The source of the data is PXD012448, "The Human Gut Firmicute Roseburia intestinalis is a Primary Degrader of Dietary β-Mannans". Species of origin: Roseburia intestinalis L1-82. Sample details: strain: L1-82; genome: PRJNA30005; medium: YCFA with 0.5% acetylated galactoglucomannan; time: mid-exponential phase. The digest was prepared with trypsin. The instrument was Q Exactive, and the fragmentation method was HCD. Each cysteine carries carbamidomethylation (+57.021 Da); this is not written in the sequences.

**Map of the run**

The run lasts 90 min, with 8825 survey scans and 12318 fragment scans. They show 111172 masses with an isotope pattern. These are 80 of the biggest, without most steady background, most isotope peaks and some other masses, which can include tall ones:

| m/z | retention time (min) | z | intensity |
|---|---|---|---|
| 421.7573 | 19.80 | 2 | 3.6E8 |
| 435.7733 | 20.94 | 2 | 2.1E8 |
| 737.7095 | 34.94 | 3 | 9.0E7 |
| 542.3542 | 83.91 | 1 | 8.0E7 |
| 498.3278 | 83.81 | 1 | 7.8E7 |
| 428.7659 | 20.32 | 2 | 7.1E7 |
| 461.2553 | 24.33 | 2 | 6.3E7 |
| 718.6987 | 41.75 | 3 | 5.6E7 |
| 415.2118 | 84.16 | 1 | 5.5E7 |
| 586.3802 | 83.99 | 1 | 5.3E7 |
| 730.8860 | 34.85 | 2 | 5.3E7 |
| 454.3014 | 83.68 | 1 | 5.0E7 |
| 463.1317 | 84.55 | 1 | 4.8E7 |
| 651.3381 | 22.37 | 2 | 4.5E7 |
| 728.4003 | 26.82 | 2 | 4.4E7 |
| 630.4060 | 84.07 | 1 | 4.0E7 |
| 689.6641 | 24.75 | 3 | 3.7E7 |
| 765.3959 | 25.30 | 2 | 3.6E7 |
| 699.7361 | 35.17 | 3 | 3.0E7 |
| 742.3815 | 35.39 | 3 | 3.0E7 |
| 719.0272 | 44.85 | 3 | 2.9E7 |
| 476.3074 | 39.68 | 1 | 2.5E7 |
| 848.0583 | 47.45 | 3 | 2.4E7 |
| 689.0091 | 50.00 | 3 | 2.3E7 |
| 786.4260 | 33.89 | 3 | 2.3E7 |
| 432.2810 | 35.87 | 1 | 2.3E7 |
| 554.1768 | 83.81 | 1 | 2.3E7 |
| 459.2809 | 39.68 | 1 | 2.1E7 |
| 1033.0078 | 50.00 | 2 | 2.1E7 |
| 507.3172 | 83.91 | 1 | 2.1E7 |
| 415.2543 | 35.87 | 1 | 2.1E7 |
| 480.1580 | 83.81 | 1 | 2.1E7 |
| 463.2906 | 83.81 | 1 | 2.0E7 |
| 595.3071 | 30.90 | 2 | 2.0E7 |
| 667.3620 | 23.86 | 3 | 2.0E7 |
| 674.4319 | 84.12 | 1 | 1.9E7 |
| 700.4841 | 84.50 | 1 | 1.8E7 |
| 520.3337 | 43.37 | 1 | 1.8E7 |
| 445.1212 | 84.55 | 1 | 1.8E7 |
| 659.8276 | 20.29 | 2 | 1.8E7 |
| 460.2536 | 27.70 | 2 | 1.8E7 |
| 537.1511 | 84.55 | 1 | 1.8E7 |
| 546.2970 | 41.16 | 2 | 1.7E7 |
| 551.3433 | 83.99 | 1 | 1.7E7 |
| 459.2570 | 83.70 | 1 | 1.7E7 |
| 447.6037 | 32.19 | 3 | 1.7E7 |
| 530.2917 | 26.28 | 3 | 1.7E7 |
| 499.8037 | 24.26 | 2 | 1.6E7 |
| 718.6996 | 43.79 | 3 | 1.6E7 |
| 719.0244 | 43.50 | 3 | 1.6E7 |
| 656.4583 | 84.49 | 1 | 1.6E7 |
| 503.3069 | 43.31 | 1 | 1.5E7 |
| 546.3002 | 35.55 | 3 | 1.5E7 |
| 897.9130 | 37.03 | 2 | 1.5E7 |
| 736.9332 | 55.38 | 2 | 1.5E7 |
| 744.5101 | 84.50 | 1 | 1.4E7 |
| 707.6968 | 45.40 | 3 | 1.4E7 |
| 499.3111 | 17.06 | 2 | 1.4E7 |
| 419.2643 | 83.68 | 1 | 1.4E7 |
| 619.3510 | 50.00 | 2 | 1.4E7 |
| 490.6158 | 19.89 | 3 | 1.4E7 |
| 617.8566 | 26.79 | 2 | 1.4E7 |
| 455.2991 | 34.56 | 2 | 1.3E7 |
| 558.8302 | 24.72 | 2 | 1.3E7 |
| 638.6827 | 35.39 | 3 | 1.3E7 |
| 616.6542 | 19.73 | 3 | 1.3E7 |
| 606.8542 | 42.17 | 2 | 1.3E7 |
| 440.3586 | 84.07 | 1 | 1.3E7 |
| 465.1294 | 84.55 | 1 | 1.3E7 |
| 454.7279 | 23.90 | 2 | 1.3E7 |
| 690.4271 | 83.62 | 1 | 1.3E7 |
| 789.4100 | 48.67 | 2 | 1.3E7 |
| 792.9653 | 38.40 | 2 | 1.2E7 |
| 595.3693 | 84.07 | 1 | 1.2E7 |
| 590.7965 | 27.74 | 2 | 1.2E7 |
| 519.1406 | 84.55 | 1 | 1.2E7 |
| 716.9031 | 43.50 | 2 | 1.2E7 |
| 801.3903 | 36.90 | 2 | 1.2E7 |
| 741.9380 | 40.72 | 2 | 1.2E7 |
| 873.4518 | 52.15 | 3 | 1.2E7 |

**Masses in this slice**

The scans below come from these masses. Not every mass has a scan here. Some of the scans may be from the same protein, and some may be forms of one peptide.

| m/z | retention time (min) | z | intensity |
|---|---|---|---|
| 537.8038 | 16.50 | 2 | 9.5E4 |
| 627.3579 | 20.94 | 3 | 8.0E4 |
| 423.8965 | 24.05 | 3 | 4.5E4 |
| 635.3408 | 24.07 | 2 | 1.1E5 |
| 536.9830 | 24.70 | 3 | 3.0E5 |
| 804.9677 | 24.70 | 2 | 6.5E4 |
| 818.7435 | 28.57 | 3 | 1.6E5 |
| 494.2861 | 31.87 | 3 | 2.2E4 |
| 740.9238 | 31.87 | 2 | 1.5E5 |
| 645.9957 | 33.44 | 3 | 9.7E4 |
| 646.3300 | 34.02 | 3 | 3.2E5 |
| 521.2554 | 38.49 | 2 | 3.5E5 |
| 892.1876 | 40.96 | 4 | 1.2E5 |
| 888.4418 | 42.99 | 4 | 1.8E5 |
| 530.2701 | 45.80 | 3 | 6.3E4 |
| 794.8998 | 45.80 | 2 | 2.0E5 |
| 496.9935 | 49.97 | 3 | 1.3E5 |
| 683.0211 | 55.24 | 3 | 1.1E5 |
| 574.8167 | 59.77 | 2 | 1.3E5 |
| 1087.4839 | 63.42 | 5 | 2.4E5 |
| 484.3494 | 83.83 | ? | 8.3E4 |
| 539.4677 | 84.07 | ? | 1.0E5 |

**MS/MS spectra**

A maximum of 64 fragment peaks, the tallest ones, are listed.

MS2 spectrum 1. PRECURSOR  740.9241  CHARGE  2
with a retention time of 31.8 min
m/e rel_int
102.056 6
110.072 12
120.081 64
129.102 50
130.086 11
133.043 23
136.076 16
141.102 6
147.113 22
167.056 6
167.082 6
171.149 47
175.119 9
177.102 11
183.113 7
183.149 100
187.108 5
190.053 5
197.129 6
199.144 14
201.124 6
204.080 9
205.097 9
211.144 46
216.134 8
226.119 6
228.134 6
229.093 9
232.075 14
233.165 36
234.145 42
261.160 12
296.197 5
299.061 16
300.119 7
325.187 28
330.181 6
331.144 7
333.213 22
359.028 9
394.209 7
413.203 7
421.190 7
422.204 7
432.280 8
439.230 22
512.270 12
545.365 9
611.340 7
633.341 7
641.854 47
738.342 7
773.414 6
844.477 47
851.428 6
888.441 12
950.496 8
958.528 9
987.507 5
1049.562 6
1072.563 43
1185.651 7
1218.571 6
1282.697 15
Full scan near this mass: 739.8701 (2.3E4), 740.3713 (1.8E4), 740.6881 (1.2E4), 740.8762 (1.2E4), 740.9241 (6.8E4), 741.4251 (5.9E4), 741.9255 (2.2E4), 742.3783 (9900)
Proposed sequence: VVPINNPSDLVVSK (prob. 99%)
Peak assignments: 129.102 -> y1-H2O, 844.477 -> y8, 641.854 -> y12^2, 171.149 -> a2, 1072.563 -> y10, 234.145 -> y2, 325.187 -> internal-PIN, 147.113 -> y1, 439.230 -> internal-PINN, 333.213 -> y3, 1282.697 -> y12, 199.144 -> b2, 512.270 -> internal-PSDLV, 130.086 -> y1-NH3, 958.528 -> y9, 545.365 -> y5, 216.134 -> y2-H2O, 432.280 -> y4, 300.119 -> internal-PSD, 1185.651 -> y11, 413.203 -> internal-PSDL, 633.341 -> y12-NH3^2, 611.340 -> internal-PSDLVV, 1049.562 -> b10, 296.197 -> b3

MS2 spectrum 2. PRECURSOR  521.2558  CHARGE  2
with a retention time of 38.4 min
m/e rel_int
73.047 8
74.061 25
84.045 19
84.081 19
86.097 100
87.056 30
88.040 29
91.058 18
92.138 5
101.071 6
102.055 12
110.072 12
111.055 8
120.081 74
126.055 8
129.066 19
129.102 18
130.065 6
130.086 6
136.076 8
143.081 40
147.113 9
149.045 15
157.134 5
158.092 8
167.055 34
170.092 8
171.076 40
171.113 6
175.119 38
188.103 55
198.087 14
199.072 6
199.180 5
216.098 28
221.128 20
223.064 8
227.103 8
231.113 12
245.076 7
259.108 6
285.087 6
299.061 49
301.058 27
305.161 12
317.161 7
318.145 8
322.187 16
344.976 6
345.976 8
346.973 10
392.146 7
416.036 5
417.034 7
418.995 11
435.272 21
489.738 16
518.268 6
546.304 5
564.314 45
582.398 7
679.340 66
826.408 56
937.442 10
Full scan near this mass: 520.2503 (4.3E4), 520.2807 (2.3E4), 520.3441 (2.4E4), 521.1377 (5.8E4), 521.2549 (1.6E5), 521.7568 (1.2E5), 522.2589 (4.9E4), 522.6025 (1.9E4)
Proposed sequence: NTFDELFR (prob. 99%)
Peak assignments: 86.097 -> immonium L/I, 120.081 -> immonium F, 679.340 -> y5, 826.408 -> y6, 188.103 -> a2, 564.314 -> y4, 175.119 -> y1, 87.056 -> a1, 88.040 -> immonium D, 216.098 -> b2, 74.061 -> immonium T, 435.272 -> y3, 84.045 -> immonium E-H2O, 322.187 -> y2, 198.087 -> b2-H2O, 102.055 -> immonium E, 305.161 -> y2-NH3, 158.092 -> y1-NH3, 245.076 -> internal-DE, 392.146 -> internal-FDE, 199.072 -> b2-NH3, 546.304 -> y4-H2O

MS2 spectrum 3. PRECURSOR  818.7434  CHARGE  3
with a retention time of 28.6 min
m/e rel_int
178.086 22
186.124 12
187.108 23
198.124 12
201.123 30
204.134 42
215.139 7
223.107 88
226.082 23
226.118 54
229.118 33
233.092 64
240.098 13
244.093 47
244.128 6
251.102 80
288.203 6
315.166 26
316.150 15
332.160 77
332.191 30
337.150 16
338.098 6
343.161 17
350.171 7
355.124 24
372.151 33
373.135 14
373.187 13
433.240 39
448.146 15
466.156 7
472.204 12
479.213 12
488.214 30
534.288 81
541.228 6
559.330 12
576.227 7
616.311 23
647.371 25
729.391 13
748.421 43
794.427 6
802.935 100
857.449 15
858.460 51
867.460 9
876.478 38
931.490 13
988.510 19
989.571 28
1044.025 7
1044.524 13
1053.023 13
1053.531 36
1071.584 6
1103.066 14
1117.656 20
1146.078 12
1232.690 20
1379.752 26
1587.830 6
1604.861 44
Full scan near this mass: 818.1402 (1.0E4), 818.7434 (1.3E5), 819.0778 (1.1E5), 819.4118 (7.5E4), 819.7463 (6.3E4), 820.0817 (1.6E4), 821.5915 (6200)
Proposed sequence: YSVENEQPQFDKIQTITTQGK (prob. 99%)
Peak assignments: 802.935 -> y14^2, 223.107 -> a2, 534.288 -> y5, 251.102 -> b2, 332.160 -> b3-H2O, 233.092 -> b2-H2O, 226.118 -> internal-QP, 858.460 -> y8-H2O, 244.093 -> internal-EN, 1604.861 -> y14, 748.421 -> y7, 204.134 -> y2, 433.240 -> y4, 876.478 -> y8, 372.151 -> internal-NEQ, 229.118 -> internal-VE, 488.214 -> internal-PQFD, 201.123 -> internal-VE-CO, 332.191 -> y3, 1379.752 -> y12, 315.166 -> y3-NH3, 647.371 -> y6, 355.124 -> internal-ENE-H2O, 187.108 -> y2-NH3, 226.082 -> internal-EN-H2O, 616.311 -> internal-PQFDK, 1117.656 -> y10, 1232.690 -> y11, 988.510 -> y17^2, 343.161 -> internal-VEN, 316.150 -> internal-SVE, 373.135 -> internal-ENE, 729.391 -> internal-PQFDKI, 931.490 -> y16^2, 1053.023 -> y18^2, 1044.524 -> y18-NH3^2, 373.187 -> internal-PQF, 479.213 -> b4, 472.204 -> internal-VENE, 559.330 -> y10^2, 186.124 -> y2-H2O, 1146.078 -> y20^2, 198.124 -> internal-QP-CO, 215.139 -> internal-TI, 350.171 -> b3, 1044.025 -> y18-H2O^2, 576.227 -> b5-NH3, 1587.830 -> y14-NH3, 794.427 -> y14-NH3^2, 244.128 -> internal-DK

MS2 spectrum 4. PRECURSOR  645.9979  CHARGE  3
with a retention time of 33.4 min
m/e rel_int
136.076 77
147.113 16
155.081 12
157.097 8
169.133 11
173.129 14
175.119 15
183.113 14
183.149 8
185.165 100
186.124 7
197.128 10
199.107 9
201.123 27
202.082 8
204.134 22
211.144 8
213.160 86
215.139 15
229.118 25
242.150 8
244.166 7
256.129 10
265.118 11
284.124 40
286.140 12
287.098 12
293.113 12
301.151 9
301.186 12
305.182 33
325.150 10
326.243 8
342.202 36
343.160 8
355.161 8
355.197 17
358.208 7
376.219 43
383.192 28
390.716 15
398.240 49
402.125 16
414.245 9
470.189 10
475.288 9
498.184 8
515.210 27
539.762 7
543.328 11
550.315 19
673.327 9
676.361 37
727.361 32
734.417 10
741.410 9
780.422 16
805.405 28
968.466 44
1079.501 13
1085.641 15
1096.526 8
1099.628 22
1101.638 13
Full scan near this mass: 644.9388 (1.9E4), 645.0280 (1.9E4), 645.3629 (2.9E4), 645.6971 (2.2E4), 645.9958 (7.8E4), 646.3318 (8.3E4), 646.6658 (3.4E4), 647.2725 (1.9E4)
Proposed sequence: IVLN[+0.9840]GNDLQYESNVATGK (prob. 80%); IVLNGN[+0.9840]DLQYESNVATGK (prob. 15%)
Peak assignments (first sequence): 185.165 -> a2, 213.160 -> b2, 136.076 -> immonium Y, 968.466 -> y9, 376.219 -> y4, 676.361 -> y7, 305.182 -> y3, 727.361 -> b7, 805.405 -> y8, 201.123 -> internal-LN[+0.9840]-CO, 229.118 -> internal-LN[+0.9840], 204.134 -> y2, 402.125 -> internal-N[+0.9840]GND, 147.113 -> y1, 1079.501 -> y10-NH3, 286.140 -> internal-LN[+0.9840]G, 287.098 -> internal-N[+0.9840]GN, 293.113 -> internal-YE, 265.118 -> internal-YE-CO, 475.288 -> y5, 301.151 -> internal-SNV, 202.082 -> internal-SN, 1096.526 -> y10, 242.150 -> internal-LQ, 343.160 -> internal-NDL, 326.243 -> b3, 539.762 -> y10-H2O^2, 186.124 -> y2-H2O, 358.208 -> y4-H2O

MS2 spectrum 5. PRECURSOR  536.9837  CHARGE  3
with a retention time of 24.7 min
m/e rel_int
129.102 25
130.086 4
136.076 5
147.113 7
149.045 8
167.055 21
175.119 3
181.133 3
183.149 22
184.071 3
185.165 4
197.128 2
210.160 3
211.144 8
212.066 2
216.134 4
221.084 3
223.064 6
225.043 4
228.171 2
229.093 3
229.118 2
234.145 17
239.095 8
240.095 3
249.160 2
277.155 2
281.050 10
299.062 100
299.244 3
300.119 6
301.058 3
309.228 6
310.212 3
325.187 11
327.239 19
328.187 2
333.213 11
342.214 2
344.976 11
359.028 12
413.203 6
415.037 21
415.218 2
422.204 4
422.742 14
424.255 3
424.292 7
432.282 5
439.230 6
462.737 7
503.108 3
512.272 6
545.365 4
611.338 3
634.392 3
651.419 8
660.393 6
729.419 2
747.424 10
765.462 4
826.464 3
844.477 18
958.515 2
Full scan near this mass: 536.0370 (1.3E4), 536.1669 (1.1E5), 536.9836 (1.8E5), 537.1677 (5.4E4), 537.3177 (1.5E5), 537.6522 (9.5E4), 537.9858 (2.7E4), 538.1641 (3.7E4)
Compared with scan 1, the neutral mass is about 128.10 Da heavier. The peaks in common include scan 1's y1, y2, y3, y4, y5, y8 and y9. Moved by the same mass: that scan's b2 to 327.239 (b3 here), b3 to 424.292 (b4 here).
Proposed sequence: KVVPINNPSDLVVSK (prob. 99%)
Peak assignments: 129.102 -> y1-H2O, 327.239 -> b3, 844.477 -> y8, 234.145 -> y2, 422.742 -> y8^2, 325.187 -> internal-PIN, 333.213 -> y3, 747.424 -> y7, 211.144 -> b2-NH3, 651.419 -> b6, 424.292 -> b4, 147.113 -> y1, 660.393 -> y6, 512.272 -> internal-PSDLV, 300.119 -> internal-PSD, 309.228 -> b3-H2O, 413.203 -> internal-PSDL, 439.230 -> internal-PINN, 432.282 -> y4, 130.086 -> y1-NH3, 765.462 -> b7, 216.134 -> y2-H2O, 545.365 -> y5, 299.244 -> a3, 826.464 -> y8-H2O, 611.338 -> internal-PSDLVV, 210.160 -> b2-H2O, 310.212 -> b3-NH3, 634.392 -> b6-NH3, 424.255 -> internal-VPIN, 958.515 -> y9, 729.419 -> y7-H2O, 415.218 -> internal-SDLV, 328.187 -> internal-DLV, 228.171 -> b2

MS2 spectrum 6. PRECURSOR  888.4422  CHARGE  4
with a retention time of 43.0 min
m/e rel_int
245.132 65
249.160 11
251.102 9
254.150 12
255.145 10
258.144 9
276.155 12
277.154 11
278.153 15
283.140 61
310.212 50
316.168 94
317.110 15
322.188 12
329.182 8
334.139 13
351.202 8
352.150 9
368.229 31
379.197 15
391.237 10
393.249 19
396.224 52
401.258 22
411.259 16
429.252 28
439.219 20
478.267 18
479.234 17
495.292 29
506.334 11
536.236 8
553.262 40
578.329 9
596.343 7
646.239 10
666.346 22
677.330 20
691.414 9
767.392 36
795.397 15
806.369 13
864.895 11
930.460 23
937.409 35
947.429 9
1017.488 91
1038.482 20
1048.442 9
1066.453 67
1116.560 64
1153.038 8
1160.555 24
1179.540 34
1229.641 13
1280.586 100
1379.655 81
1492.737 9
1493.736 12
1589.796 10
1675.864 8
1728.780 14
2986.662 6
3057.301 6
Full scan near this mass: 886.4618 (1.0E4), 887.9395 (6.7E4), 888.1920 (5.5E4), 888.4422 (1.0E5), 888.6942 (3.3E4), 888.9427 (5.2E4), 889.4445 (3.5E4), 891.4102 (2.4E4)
Proposed sequence: MLAIYPDEKHYLTVNNTSNDIVSYTINYEK isolated at M+2 (prob. 85%)
Peak assignments: 316.168 -> b3, 1017.488 -> y8, 245.132 -> b2, 1116.560 -> y9, 553.262 -> y4, 767.392 -> y6, 429.252 -> b4, 1160.555 -> b20^2, 930.460 -> y7, 401.258 -> a4, 666.346 -> y5, 439.219 -> y3, 317.110 -> internal-SND, 334.139 -> internal-SYT-H2O, 1229.641 -> y10, 276.155 -> y2, 258.144 -> y2-H2O, 352.150 -> internal-SYT, 329.182 -> internal-TIN, 536.236 -> y4-NH3

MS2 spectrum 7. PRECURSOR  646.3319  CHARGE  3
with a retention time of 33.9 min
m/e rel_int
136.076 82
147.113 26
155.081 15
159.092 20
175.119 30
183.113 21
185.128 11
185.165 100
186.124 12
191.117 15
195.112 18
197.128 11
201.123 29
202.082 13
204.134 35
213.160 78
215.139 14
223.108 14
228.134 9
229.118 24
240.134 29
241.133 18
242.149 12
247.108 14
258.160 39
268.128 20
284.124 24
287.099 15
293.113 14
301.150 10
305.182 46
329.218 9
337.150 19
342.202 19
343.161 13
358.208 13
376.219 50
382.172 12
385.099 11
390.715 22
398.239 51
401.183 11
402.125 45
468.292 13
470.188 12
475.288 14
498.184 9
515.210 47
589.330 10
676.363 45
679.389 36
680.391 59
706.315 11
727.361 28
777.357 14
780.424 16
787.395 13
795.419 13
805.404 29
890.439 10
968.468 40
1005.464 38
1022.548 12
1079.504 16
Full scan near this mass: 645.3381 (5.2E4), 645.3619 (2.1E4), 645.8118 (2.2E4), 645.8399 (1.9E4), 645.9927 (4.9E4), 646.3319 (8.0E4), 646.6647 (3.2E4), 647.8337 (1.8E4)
Proposed sequence: IVLN[+0.9840]GNDLQYESNVATGK isolated at M+1 (prob. 75%); IVLNGN[+0.9840]DLQYESNVATGK isolated at M+1 (prob. 10%)
Peak assignments (first sequence): 185.165 -> a2, 136.076 -> immonium Y, 213.160 -> b2, 376.219 -> y4, 305.182 -> y3, 676.363 -> y7, 402.125 -> internal-N[+0.9840]GND, 968.468 -> y9, 204.134 -> y2, 805.404 -> y8, 727.361 -> b7, 147.113 -> y1, 1079.504 -> y10-NH3, 287.099 -> internal-N[+0.9840]GN, 475.288 -> y5, 343.161 -> internal-NDL, 358.208 -> y4-H2O, 787.395 -> y8-H2O, 186.124 -> y2-H2O, 301.150 -> internal-SNV, 589.330 -> y6

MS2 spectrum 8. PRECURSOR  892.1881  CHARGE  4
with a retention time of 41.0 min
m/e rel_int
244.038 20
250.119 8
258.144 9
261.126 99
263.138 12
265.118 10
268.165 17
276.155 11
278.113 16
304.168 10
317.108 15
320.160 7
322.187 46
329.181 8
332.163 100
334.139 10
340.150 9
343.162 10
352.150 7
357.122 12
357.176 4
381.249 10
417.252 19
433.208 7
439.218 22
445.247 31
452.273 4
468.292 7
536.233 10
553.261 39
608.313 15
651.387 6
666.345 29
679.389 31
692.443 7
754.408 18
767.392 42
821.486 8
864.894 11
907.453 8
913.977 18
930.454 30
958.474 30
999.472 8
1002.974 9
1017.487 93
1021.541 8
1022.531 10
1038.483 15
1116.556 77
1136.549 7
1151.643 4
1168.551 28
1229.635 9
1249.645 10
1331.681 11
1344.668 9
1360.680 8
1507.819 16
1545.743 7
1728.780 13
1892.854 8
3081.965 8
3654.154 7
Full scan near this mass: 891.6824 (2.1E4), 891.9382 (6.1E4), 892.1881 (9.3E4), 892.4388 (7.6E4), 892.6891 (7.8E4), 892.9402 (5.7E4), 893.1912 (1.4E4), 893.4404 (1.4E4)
Proposed sequence: M[+15.9949]LAIYPDEKHYLTVNNTSNDIVSYTINYEK isolated at M+1 (prob. 95%)
Peak assignments: 332.163 -> b3, 261.126 -> b2, 1017.487 -> y8, 1116.556 -> y9, 767.392 -> y6, 553.261 -> y4, 445.247 -> b4, 930.454 -> y7, 666.345 -> y5, 1168.551 -> b20^2, 439.218 -> y3, 417.252 -> a4, 268.165 -> b3-CH4SO, 278.113 -> internal-NY, 608.313 -> b5, 317.108 -> internal-SND, 276.155 -> y2, 304.168 -> a3, 343.162 -> internal-NDI, 265.118 -> internal-YT, 334.139 -> internal-SYT-H2O, 536.233 -> y4-NH3, 381.249 -> b4-CH4SO, 258.144 -> y2-H2O, 1229.635 -> y10, 1344.668 -> y11, 999.472 -> y8-H2O, 250.119 -> internal-NY-CO, 329.181 -> internal-TIN, 352.150 -> internal-SYT, 1545.743 -> y13

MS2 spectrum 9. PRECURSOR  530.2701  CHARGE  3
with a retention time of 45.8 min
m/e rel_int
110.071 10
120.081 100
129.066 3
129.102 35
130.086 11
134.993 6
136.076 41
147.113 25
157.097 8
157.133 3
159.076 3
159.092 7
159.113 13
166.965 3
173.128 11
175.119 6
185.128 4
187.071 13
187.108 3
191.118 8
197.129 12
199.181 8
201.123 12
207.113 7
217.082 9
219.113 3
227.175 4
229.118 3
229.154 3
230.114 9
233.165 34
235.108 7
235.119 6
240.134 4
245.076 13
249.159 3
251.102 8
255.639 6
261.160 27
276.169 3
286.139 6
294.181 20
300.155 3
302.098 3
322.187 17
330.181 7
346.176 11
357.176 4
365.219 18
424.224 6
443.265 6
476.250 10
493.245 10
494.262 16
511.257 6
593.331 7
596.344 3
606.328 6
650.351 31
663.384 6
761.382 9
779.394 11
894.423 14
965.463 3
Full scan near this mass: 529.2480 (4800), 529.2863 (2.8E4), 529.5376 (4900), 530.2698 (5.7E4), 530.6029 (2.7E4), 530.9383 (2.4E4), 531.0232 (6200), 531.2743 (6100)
Proposed sequence: FLYSIADEGVEAFK (prob. 99%)
Peak assignments: 120.081 -> immonium F, 136.076 -> immonium Y, 129.102 -> y1-H2O, 233.165 -> a2, 650.351 -> y6, 261.160 -> b2, 147.113 -> y1, 294.181 -> y2, 365.219 -> y3, 494.262 -> y4, 894.423 -> y8, 187.071 -> internal-AD, 245.076 -> internal-DE, 201.123 -> internal-SI, 173.128 -> internal-SI-CO, 130.086 -> y1-NH3, 779.394 -> y7, 476.250 -> y4-H2O, 493.245 -> b4-H2O, 761.382 -> y7-H2O, 217.082 -> internal-DE-CO, 157.097 -> internal-GV, 251.102 -> internal-YS, 191.118 -> internal-AF-CO, 593.331 -> y5, 511.257 -> b4, 424.224 -> b3, 286.139 -> internal-EGV, 606.328 -> b5-H2O, 357.176 -> internal-GVEA, 185.128 -> internal-IA, 219.113 -> internal-AF, 302.098 -> internal-DEG, 159.076 -> internal-AD-CO, 229.118 -> internal-VE, 300.155 -> internal-IAD, 965.463 -> y9, 157.133 -> internal-IA-CO, 276.169 -> y2-H2O

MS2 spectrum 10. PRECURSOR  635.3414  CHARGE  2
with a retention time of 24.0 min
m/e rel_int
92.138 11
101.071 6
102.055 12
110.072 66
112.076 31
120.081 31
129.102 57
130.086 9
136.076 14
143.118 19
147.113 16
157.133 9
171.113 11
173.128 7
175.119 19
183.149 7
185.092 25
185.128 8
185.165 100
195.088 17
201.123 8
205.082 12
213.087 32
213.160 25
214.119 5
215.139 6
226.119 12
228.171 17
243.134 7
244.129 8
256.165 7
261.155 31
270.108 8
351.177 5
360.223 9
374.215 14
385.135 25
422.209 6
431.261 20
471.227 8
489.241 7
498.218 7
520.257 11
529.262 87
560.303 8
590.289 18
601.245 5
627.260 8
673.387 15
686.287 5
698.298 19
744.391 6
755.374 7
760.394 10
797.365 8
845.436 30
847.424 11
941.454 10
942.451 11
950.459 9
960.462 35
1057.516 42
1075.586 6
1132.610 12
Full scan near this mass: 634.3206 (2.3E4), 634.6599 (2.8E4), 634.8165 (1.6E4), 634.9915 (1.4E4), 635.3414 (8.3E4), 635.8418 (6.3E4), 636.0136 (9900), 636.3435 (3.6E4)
Proposed sequence: VLPDGDLEAVNK (prob. 99%)
Peak assignments: 185.165 -> a2, 529.262 -> y10^2, 129.102 -> y1-H2O, 1057.516 -> y10, 960.462 -> y9, 213.087 -> internal-PD, 261.155 -> y2, 845.436 -> y8, 185.092 -> internal-PD-CO, 385.135 -> internal-PDGD, 213.160 -> b2, 431.261 -> y4, 143.118 -> internal-AV-CO, 147.113 -> y1, 673.387 -> y6, 102.055 -> immonium E, 520.257 -> y10-H2O^2, 942.451 -> y9-H2O, 171.113 -> internal-AV, 130.086 -> y1-NH3, 360.223 -> y3, 560.303 -> y5, 627.260 -> internal-PDGDLE, 244.129 -> y2-NH3, 270.108 -> internal-PDG, 498.218 -> internal-PDGDL, 243.134 -> internal-LE, 215.139 -> internal-LE-CO, 214.119 -> internal-VN

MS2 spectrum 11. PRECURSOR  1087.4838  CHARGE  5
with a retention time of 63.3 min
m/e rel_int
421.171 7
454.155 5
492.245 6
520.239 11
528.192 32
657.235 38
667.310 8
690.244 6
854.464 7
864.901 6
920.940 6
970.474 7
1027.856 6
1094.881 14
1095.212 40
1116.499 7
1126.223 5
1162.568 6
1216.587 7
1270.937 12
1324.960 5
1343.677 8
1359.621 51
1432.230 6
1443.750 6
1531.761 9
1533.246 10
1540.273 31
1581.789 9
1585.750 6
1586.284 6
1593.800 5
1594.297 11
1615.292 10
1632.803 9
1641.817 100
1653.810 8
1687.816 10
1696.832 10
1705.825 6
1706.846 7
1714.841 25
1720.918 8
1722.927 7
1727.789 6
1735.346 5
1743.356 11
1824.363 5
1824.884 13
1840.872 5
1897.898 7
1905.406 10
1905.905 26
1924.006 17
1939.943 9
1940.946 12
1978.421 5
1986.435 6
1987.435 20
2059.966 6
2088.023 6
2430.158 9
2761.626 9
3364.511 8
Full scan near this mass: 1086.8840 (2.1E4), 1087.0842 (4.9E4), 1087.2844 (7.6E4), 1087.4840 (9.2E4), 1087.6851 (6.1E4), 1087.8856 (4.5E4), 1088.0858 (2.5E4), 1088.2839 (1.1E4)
Proposed sequence: unidentified

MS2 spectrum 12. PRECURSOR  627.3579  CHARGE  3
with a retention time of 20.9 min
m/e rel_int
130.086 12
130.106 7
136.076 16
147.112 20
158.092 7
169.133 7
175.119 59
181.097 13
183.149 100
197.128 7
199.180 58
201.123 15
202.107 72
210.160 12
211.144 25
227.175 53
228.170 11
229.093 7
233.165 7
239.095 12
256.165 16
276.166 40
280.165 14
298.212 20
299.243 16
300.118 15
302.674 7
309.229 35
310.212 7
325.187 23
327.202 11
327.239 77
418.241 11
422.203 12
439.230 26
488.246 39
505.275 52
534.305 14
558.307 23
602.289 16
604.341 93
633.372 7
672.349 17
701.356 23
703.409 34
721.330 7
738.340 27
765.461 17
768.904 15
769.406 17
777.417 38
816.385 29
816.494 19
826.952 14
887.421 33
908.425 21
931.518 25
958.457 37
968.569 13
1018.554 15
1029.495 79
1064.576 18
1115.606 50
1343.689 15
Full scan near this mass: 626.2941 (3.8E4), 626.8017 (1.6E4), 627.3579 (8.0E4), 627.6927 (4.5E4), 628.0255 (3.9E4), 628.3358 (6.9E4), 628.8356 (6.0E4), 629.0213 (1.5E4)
Against scan 5, this peptide measures about 271.12 Da heavier. The peaks in common include that scan's b2, b3 and b7. Moved by the same mass: that scan's y1 to 418.241 (y3 here), y2 to 505.275 (y4 here), y3 to 604.341 (y5 here), y4 to 703.409 (y6 here), y5 to 816.494 (y7 here).
Proposed sequence: KVVPINNPSDLVVSKDR (prob. 99%)
Peak assignments: 604.341 -> y5, 327.239 -> b3, 175.119 -> y1, 505.275 -> y4, 1115.606 -> y10, 488.246 -> y4-NH3, 777.417 -> y14^2, 309.229 -> b3-H2O, 703.409 -> y6, 439.230 -> internal-PINN, 211.144 -> b2-NH3, 931.518 -> y8, 558.307 -> y10^2, 325.187 -> internal-PIN, 816.494 -> y7, 1064.576 -> b10, 765.461 -> b7, 672.349 -> y12^2, 769.406 -> y14-NH3^2 M+1, 299.243 -> a3, 1343.689 -> y12, 300.118 -> internal-PSD, 768.904 -> y14-NH3^2, 1018.554 -> y9, 826.952 -> y15^2, 210.160 -> b2-H2O, 228.170 -> b2, 418.241 -> y3, 302.674 -> y5^2, 197.128 -> internal-VP, 169.133 -> internal-VP-CO, 310.212 -> b3-NH3, 229.093 -> internal-NN, 158.092 -> y1-NH3

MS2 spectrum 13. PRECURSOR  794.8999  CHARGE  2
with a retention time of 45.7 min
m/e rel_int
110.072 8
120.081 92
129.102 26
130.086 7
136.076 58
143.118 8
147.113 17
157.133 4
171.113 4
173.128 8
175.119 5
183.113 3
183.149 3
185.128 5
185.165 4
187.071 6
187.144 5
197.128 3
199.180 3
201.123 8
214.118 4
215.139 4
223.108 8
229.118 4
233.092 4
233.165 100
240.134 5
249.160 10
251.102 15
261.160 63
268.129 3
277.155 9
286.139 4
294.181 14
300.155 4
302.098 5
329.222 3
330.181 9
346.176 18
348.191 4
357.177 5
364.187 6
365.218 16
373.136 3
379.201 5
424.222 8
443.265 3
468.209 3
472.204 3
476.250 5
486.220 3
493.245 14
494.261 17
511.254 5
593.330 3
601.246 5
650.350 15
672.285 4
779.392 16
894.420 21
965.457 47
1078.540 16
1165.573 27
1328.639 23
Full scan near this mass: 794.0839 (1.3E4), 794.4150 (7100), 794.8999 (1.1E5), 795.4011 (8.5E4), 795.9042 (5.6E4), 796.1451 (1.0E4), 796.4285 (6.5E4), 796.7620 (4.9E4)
Same neutral mass as scan 9, in a different charge state and at about the same time. Recurring here: that scan's y2, y3, y4, y5, y6, y7, y8 and y9.
Proposed sequence: FLYSIADEGVEAFK (prob. 99%)
Peak assignments: 233.165 -> a2, 120.081 -> immonium F, 261.160 -> b2, 136.076 -> immonium Y, 965.457 -> y9, 1165.573 -> y11, 129.102 -> y1-H2O, 1328.639 -> y12, 894.420 -> y8, 346.176 -> internal-LYS-H2O, 147.113 -> y1, 494.261 -> y4, 779.392 -> y7, 365.218 -> y3, 1078.540 -> y10, 650.350 -> y6, 251.102 -> internal-YS, 493.245 -> b4-H2O, 294.181 -> y2, 277.155 -> y2-NH3, 201.123 -> internal-SI, 223.108 -> internal-YS-CO, 173.128 -> internal-SI-CO, 424.222 -> b3, 130.086 -> y1-NH3, 364.187 -> internal-LYS, 187.071 -> internal-AD, 476.250 -> y4-H2O, 302.098 -> internal-DEG, 511.254 -> b4, 357.177 -> internal-GVEA, 185.128 -> internal-IA, 229.118 -> internal-VE, 348.191 -> y3-NH3, 300.155 -> internal-IAD, 157.133 -> internal-IA-CO, 286.139 -> internal-EGV, 233.092 -> internal-YS-H2O, 593.330 -> y5, 373.136 -> internal-ADEG, 183.113 -> internal-SI-H2O, 268.129 -> internal-EGV-H2O

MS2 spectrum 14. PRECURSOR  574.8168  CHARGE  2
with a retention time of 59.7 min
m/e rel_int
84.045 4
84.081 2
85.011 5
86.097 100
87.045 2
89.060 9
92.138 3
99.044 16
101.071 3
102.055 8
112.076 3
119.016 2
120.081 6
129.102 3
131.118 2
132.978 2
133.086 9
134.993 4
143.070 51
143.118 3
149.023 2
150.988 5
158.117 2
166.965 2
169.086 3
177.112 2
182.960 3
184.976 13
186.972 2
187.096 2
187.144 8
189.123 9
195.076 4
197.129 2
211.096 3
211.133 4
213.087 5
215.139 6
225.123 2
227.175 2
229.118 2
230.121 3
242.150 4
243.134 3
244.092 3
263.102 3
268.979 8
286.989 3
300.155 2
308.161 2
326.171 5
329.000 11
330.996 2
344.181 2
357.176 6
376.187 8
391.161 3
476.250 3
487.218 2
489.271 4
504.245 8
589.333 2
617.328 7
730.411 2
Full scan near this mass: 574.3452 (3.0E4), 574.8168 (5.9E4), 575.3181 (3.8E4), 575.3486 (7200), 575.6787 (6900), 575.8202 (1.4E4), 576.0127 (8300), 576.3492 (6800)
Proposed sequence: IQDFILETIG (prob. 98%)
Peak assignments: 86.097 -> immonium L/I, 189.123 -> y2, 102.055 -> immonium E, 504.245 -> b4, 376.187 -> internal-DFI, 617.328 -> b5, 357.176 -> b3, 120.081 -> immonium F, 326.171 -> internal-LET-H2O, 489.271 -> internal-DFIL, 242.150 -> b2, 84.045 -> immonium E-H2O, 391.161 -> internal-QDF, 101.071 -> immonium Q, 476.250 -> a4, 487.218 -> b4-NH3, 730.411 -> b6, 589.333 -> a5, 344.181 -> internal-LET, 225.123 -> b2-NH3

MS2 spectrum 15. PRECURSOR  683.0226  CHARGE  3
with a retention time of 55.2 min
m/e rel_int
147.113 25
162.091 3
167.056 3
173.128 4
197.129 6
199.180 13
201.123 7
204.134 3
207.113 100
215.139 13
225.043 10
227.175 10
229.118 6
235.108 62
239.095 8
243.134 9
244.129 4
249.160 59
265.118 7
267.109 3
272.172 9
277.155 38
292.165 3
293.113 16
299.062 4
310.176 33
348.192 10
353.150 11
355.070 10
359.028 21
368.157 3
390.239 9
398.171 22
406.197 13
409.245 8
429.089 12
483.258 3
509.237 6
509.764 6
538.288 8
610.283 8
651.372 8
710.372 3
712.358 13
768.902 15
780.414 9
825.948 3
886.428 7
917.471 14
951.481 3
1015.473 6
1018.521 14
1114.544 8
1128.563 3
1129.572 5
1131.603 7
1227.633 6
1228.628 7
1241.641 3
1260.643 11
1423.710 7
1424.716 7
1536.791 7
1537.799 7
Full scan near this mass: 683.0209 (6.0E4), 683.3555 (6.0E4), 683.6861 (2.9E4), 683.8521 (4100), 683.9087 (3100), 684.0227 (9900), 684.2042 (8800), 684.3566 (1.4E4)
Proposed sequence: YAYILYELTHEIEVYK (prob. 99%)
Peak assignments: 207.113 -> a2, 235.108 -> b2, 249.160 -> internal-YI-CO, 277.155 -> internal-YI, 310.176 -> y2, 147.113 -> y1, 398.171 -> b3, 293.113 -> internal-YE, 768.902 -> y12^2, 917.471 -> y7, 1018.521 -> y8, 712.358 -> y11^2, 215.139 -> internal-LT, 406.197 -> internal-LYE, 199.180 -> internal-IL-CO, 1260.643 -> y10, 227.175 -> internal-IL, 348.192 -> internal-AYI, 780.414 -> y6, 243.134 -> internal-EL, 390.239 -> internal-YIL, 409.245 -> y3, 538.288 -> y4, 651.372 -> y5, 1424.716 -> y11 M+1, 1423.710 -> y11, 1131.603 -> y9, 1537.799 -> y12 M+1, 201.123 -> internal-EV-CO, 1536.791 -> y12, 265.118 -> internal-YE-CO, 509.237 -> internal-HEIE, 509.764 -> y8^2, 229.118 -> internal-EV, 197.129 -> internal-LT-H2O, 368.157 -> internal-THE, 267.109 -> internal-HE, 292.165 -> y2-H2O

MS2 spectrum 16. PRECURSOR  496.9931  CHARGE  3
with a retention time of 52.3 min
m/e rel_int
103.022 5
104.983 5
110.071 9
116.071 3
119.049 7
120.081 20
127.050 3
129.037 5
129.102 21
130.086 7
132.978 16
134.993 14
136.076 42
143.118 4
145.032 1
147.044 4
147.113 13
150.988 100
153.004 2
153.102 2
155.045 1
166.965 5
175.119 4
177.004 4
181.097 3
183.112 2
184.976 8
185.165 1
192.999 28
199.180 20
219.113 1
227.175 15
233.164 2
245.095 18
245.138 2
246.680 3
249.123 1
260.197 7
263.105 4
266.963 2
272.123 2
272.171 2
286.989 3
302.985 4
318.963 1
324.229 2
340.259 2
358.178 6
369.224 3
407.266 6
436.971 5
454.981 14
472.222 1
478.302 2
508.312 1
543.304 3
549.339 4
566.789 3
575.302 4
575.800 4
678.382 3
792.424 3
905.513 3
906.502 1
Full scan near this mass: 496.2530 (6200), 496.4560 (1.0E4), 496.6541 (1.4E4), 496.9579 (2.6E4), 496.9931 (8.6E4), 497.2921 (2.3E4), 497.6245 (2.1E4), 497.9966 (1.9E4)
Proposed sequence: none found
Seems to contain ions of: ILIPM[+15.9949]INEAAFIK, 3+, precursor 496.96. Ions: 147.113 -> y1, 227.175 -> b2, 260.197 -> y2, 340.259 -> b3, 407.266 -> y3, 478.302 -> y4, 549.339 -> y5, 678.382 -> y6, 792.424 -> y7, 905.513 -> y8

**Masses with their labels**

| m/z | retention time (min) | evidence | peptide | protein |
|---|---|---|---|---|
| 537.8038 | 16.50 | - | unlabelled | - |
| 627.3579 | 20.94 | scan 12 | KVVPINNPSDLVVSKDR | 6-phosphogluconolactonase (C7GD36) |
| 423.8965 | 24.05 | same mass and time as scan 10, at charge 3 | VLPDGDLEAVNK | 6-phosphogluconolactonase (C7GD36) |
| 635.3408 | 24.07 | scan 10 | VLPDGDLEAVNK | 6-phosphogluconolactonase (C7GD36) |
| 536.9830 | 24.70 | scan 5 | KVVPINNPSDLVVSK | 6-phosphogluconolactonase (C7GD36) |
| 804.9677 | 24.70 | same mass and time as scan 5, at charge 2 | KVVPINNPSDLVVSK | 6-phosphogluconolactonase (C7GD36) |
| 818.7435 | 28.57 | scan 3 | YSVENEQPQFDKIQTITTQGK | 6-phosphogluconolactonase (C7GD36) |
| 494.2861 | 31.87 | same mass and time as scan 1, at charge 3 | VVPINNPSDLVVSK | 6-phosphogluconolactonase (C7GD36) |
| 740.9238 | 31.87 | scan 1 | VVPINNPSDLVVSK | 6-phosphogluconolactonase (C7GD36) |
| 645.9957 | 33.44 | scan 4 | IVLN[+0.9840]GNDLQYESNVATGK (site uncertain) | Fibronectin type III domain protein (C7GCR3) |
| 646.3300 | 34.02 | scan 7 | IVLN[+0.9840]GNDLQYESNVATGK isolated at M+1 (uncertain) | Fibronectin type III domain protein (C7GCR3) |
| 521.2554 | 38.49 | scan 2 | NTFDELFR | proB |
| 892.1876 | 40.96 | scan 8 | M[+15.9949]LAIYPDEKHYLTVNNTSNDIVSYTINYEK isolated at M+1 | 6-phosphogluconolactonase (C7GD36) |
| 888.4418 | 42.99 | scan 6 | MLAIYPDEKHYLTVNNTSNDIVSYTINYEK isolated at M+2 | 6-phosphogluconolactonase (C7GD36) |
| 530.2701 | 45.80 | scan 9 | FLYSIADEGVEAFK | 6-phosphogluconolactonase (C7GD36) |
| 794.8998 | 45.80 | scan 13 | FLYSIADEGVEAFK | 6-phosphogluconolactonase (C7GD36) |
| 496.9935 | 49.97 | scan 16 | unlabelled | - |
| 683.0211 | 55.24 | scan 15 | YAYILYELTHEIEVYK | 6-phosphogluconolactonase (C7GD36) |
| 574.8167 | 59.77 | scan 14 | IQDFILETIG | proB |
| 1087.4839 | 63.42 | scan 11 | unlabelled | - |
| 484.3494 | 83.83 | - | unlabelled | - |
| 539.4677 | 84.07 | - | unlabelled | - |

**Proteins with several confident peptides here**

- Scans 1, 3, 5, 6, 8, 9, 10, 12, 13 and 15: 8 peptides of 6-phosphogluconolactonase (pgl_2, C7GD36). These scans cover residues 37-53, 55-80, 205-241 and 298-327 of its 352 residues.
- Scans 2 and 14: 2 peptides of Glutamate 5-kinase (proB, C7G7F4). These scans cover residues 127-134 and 274-283 of its 283 residues.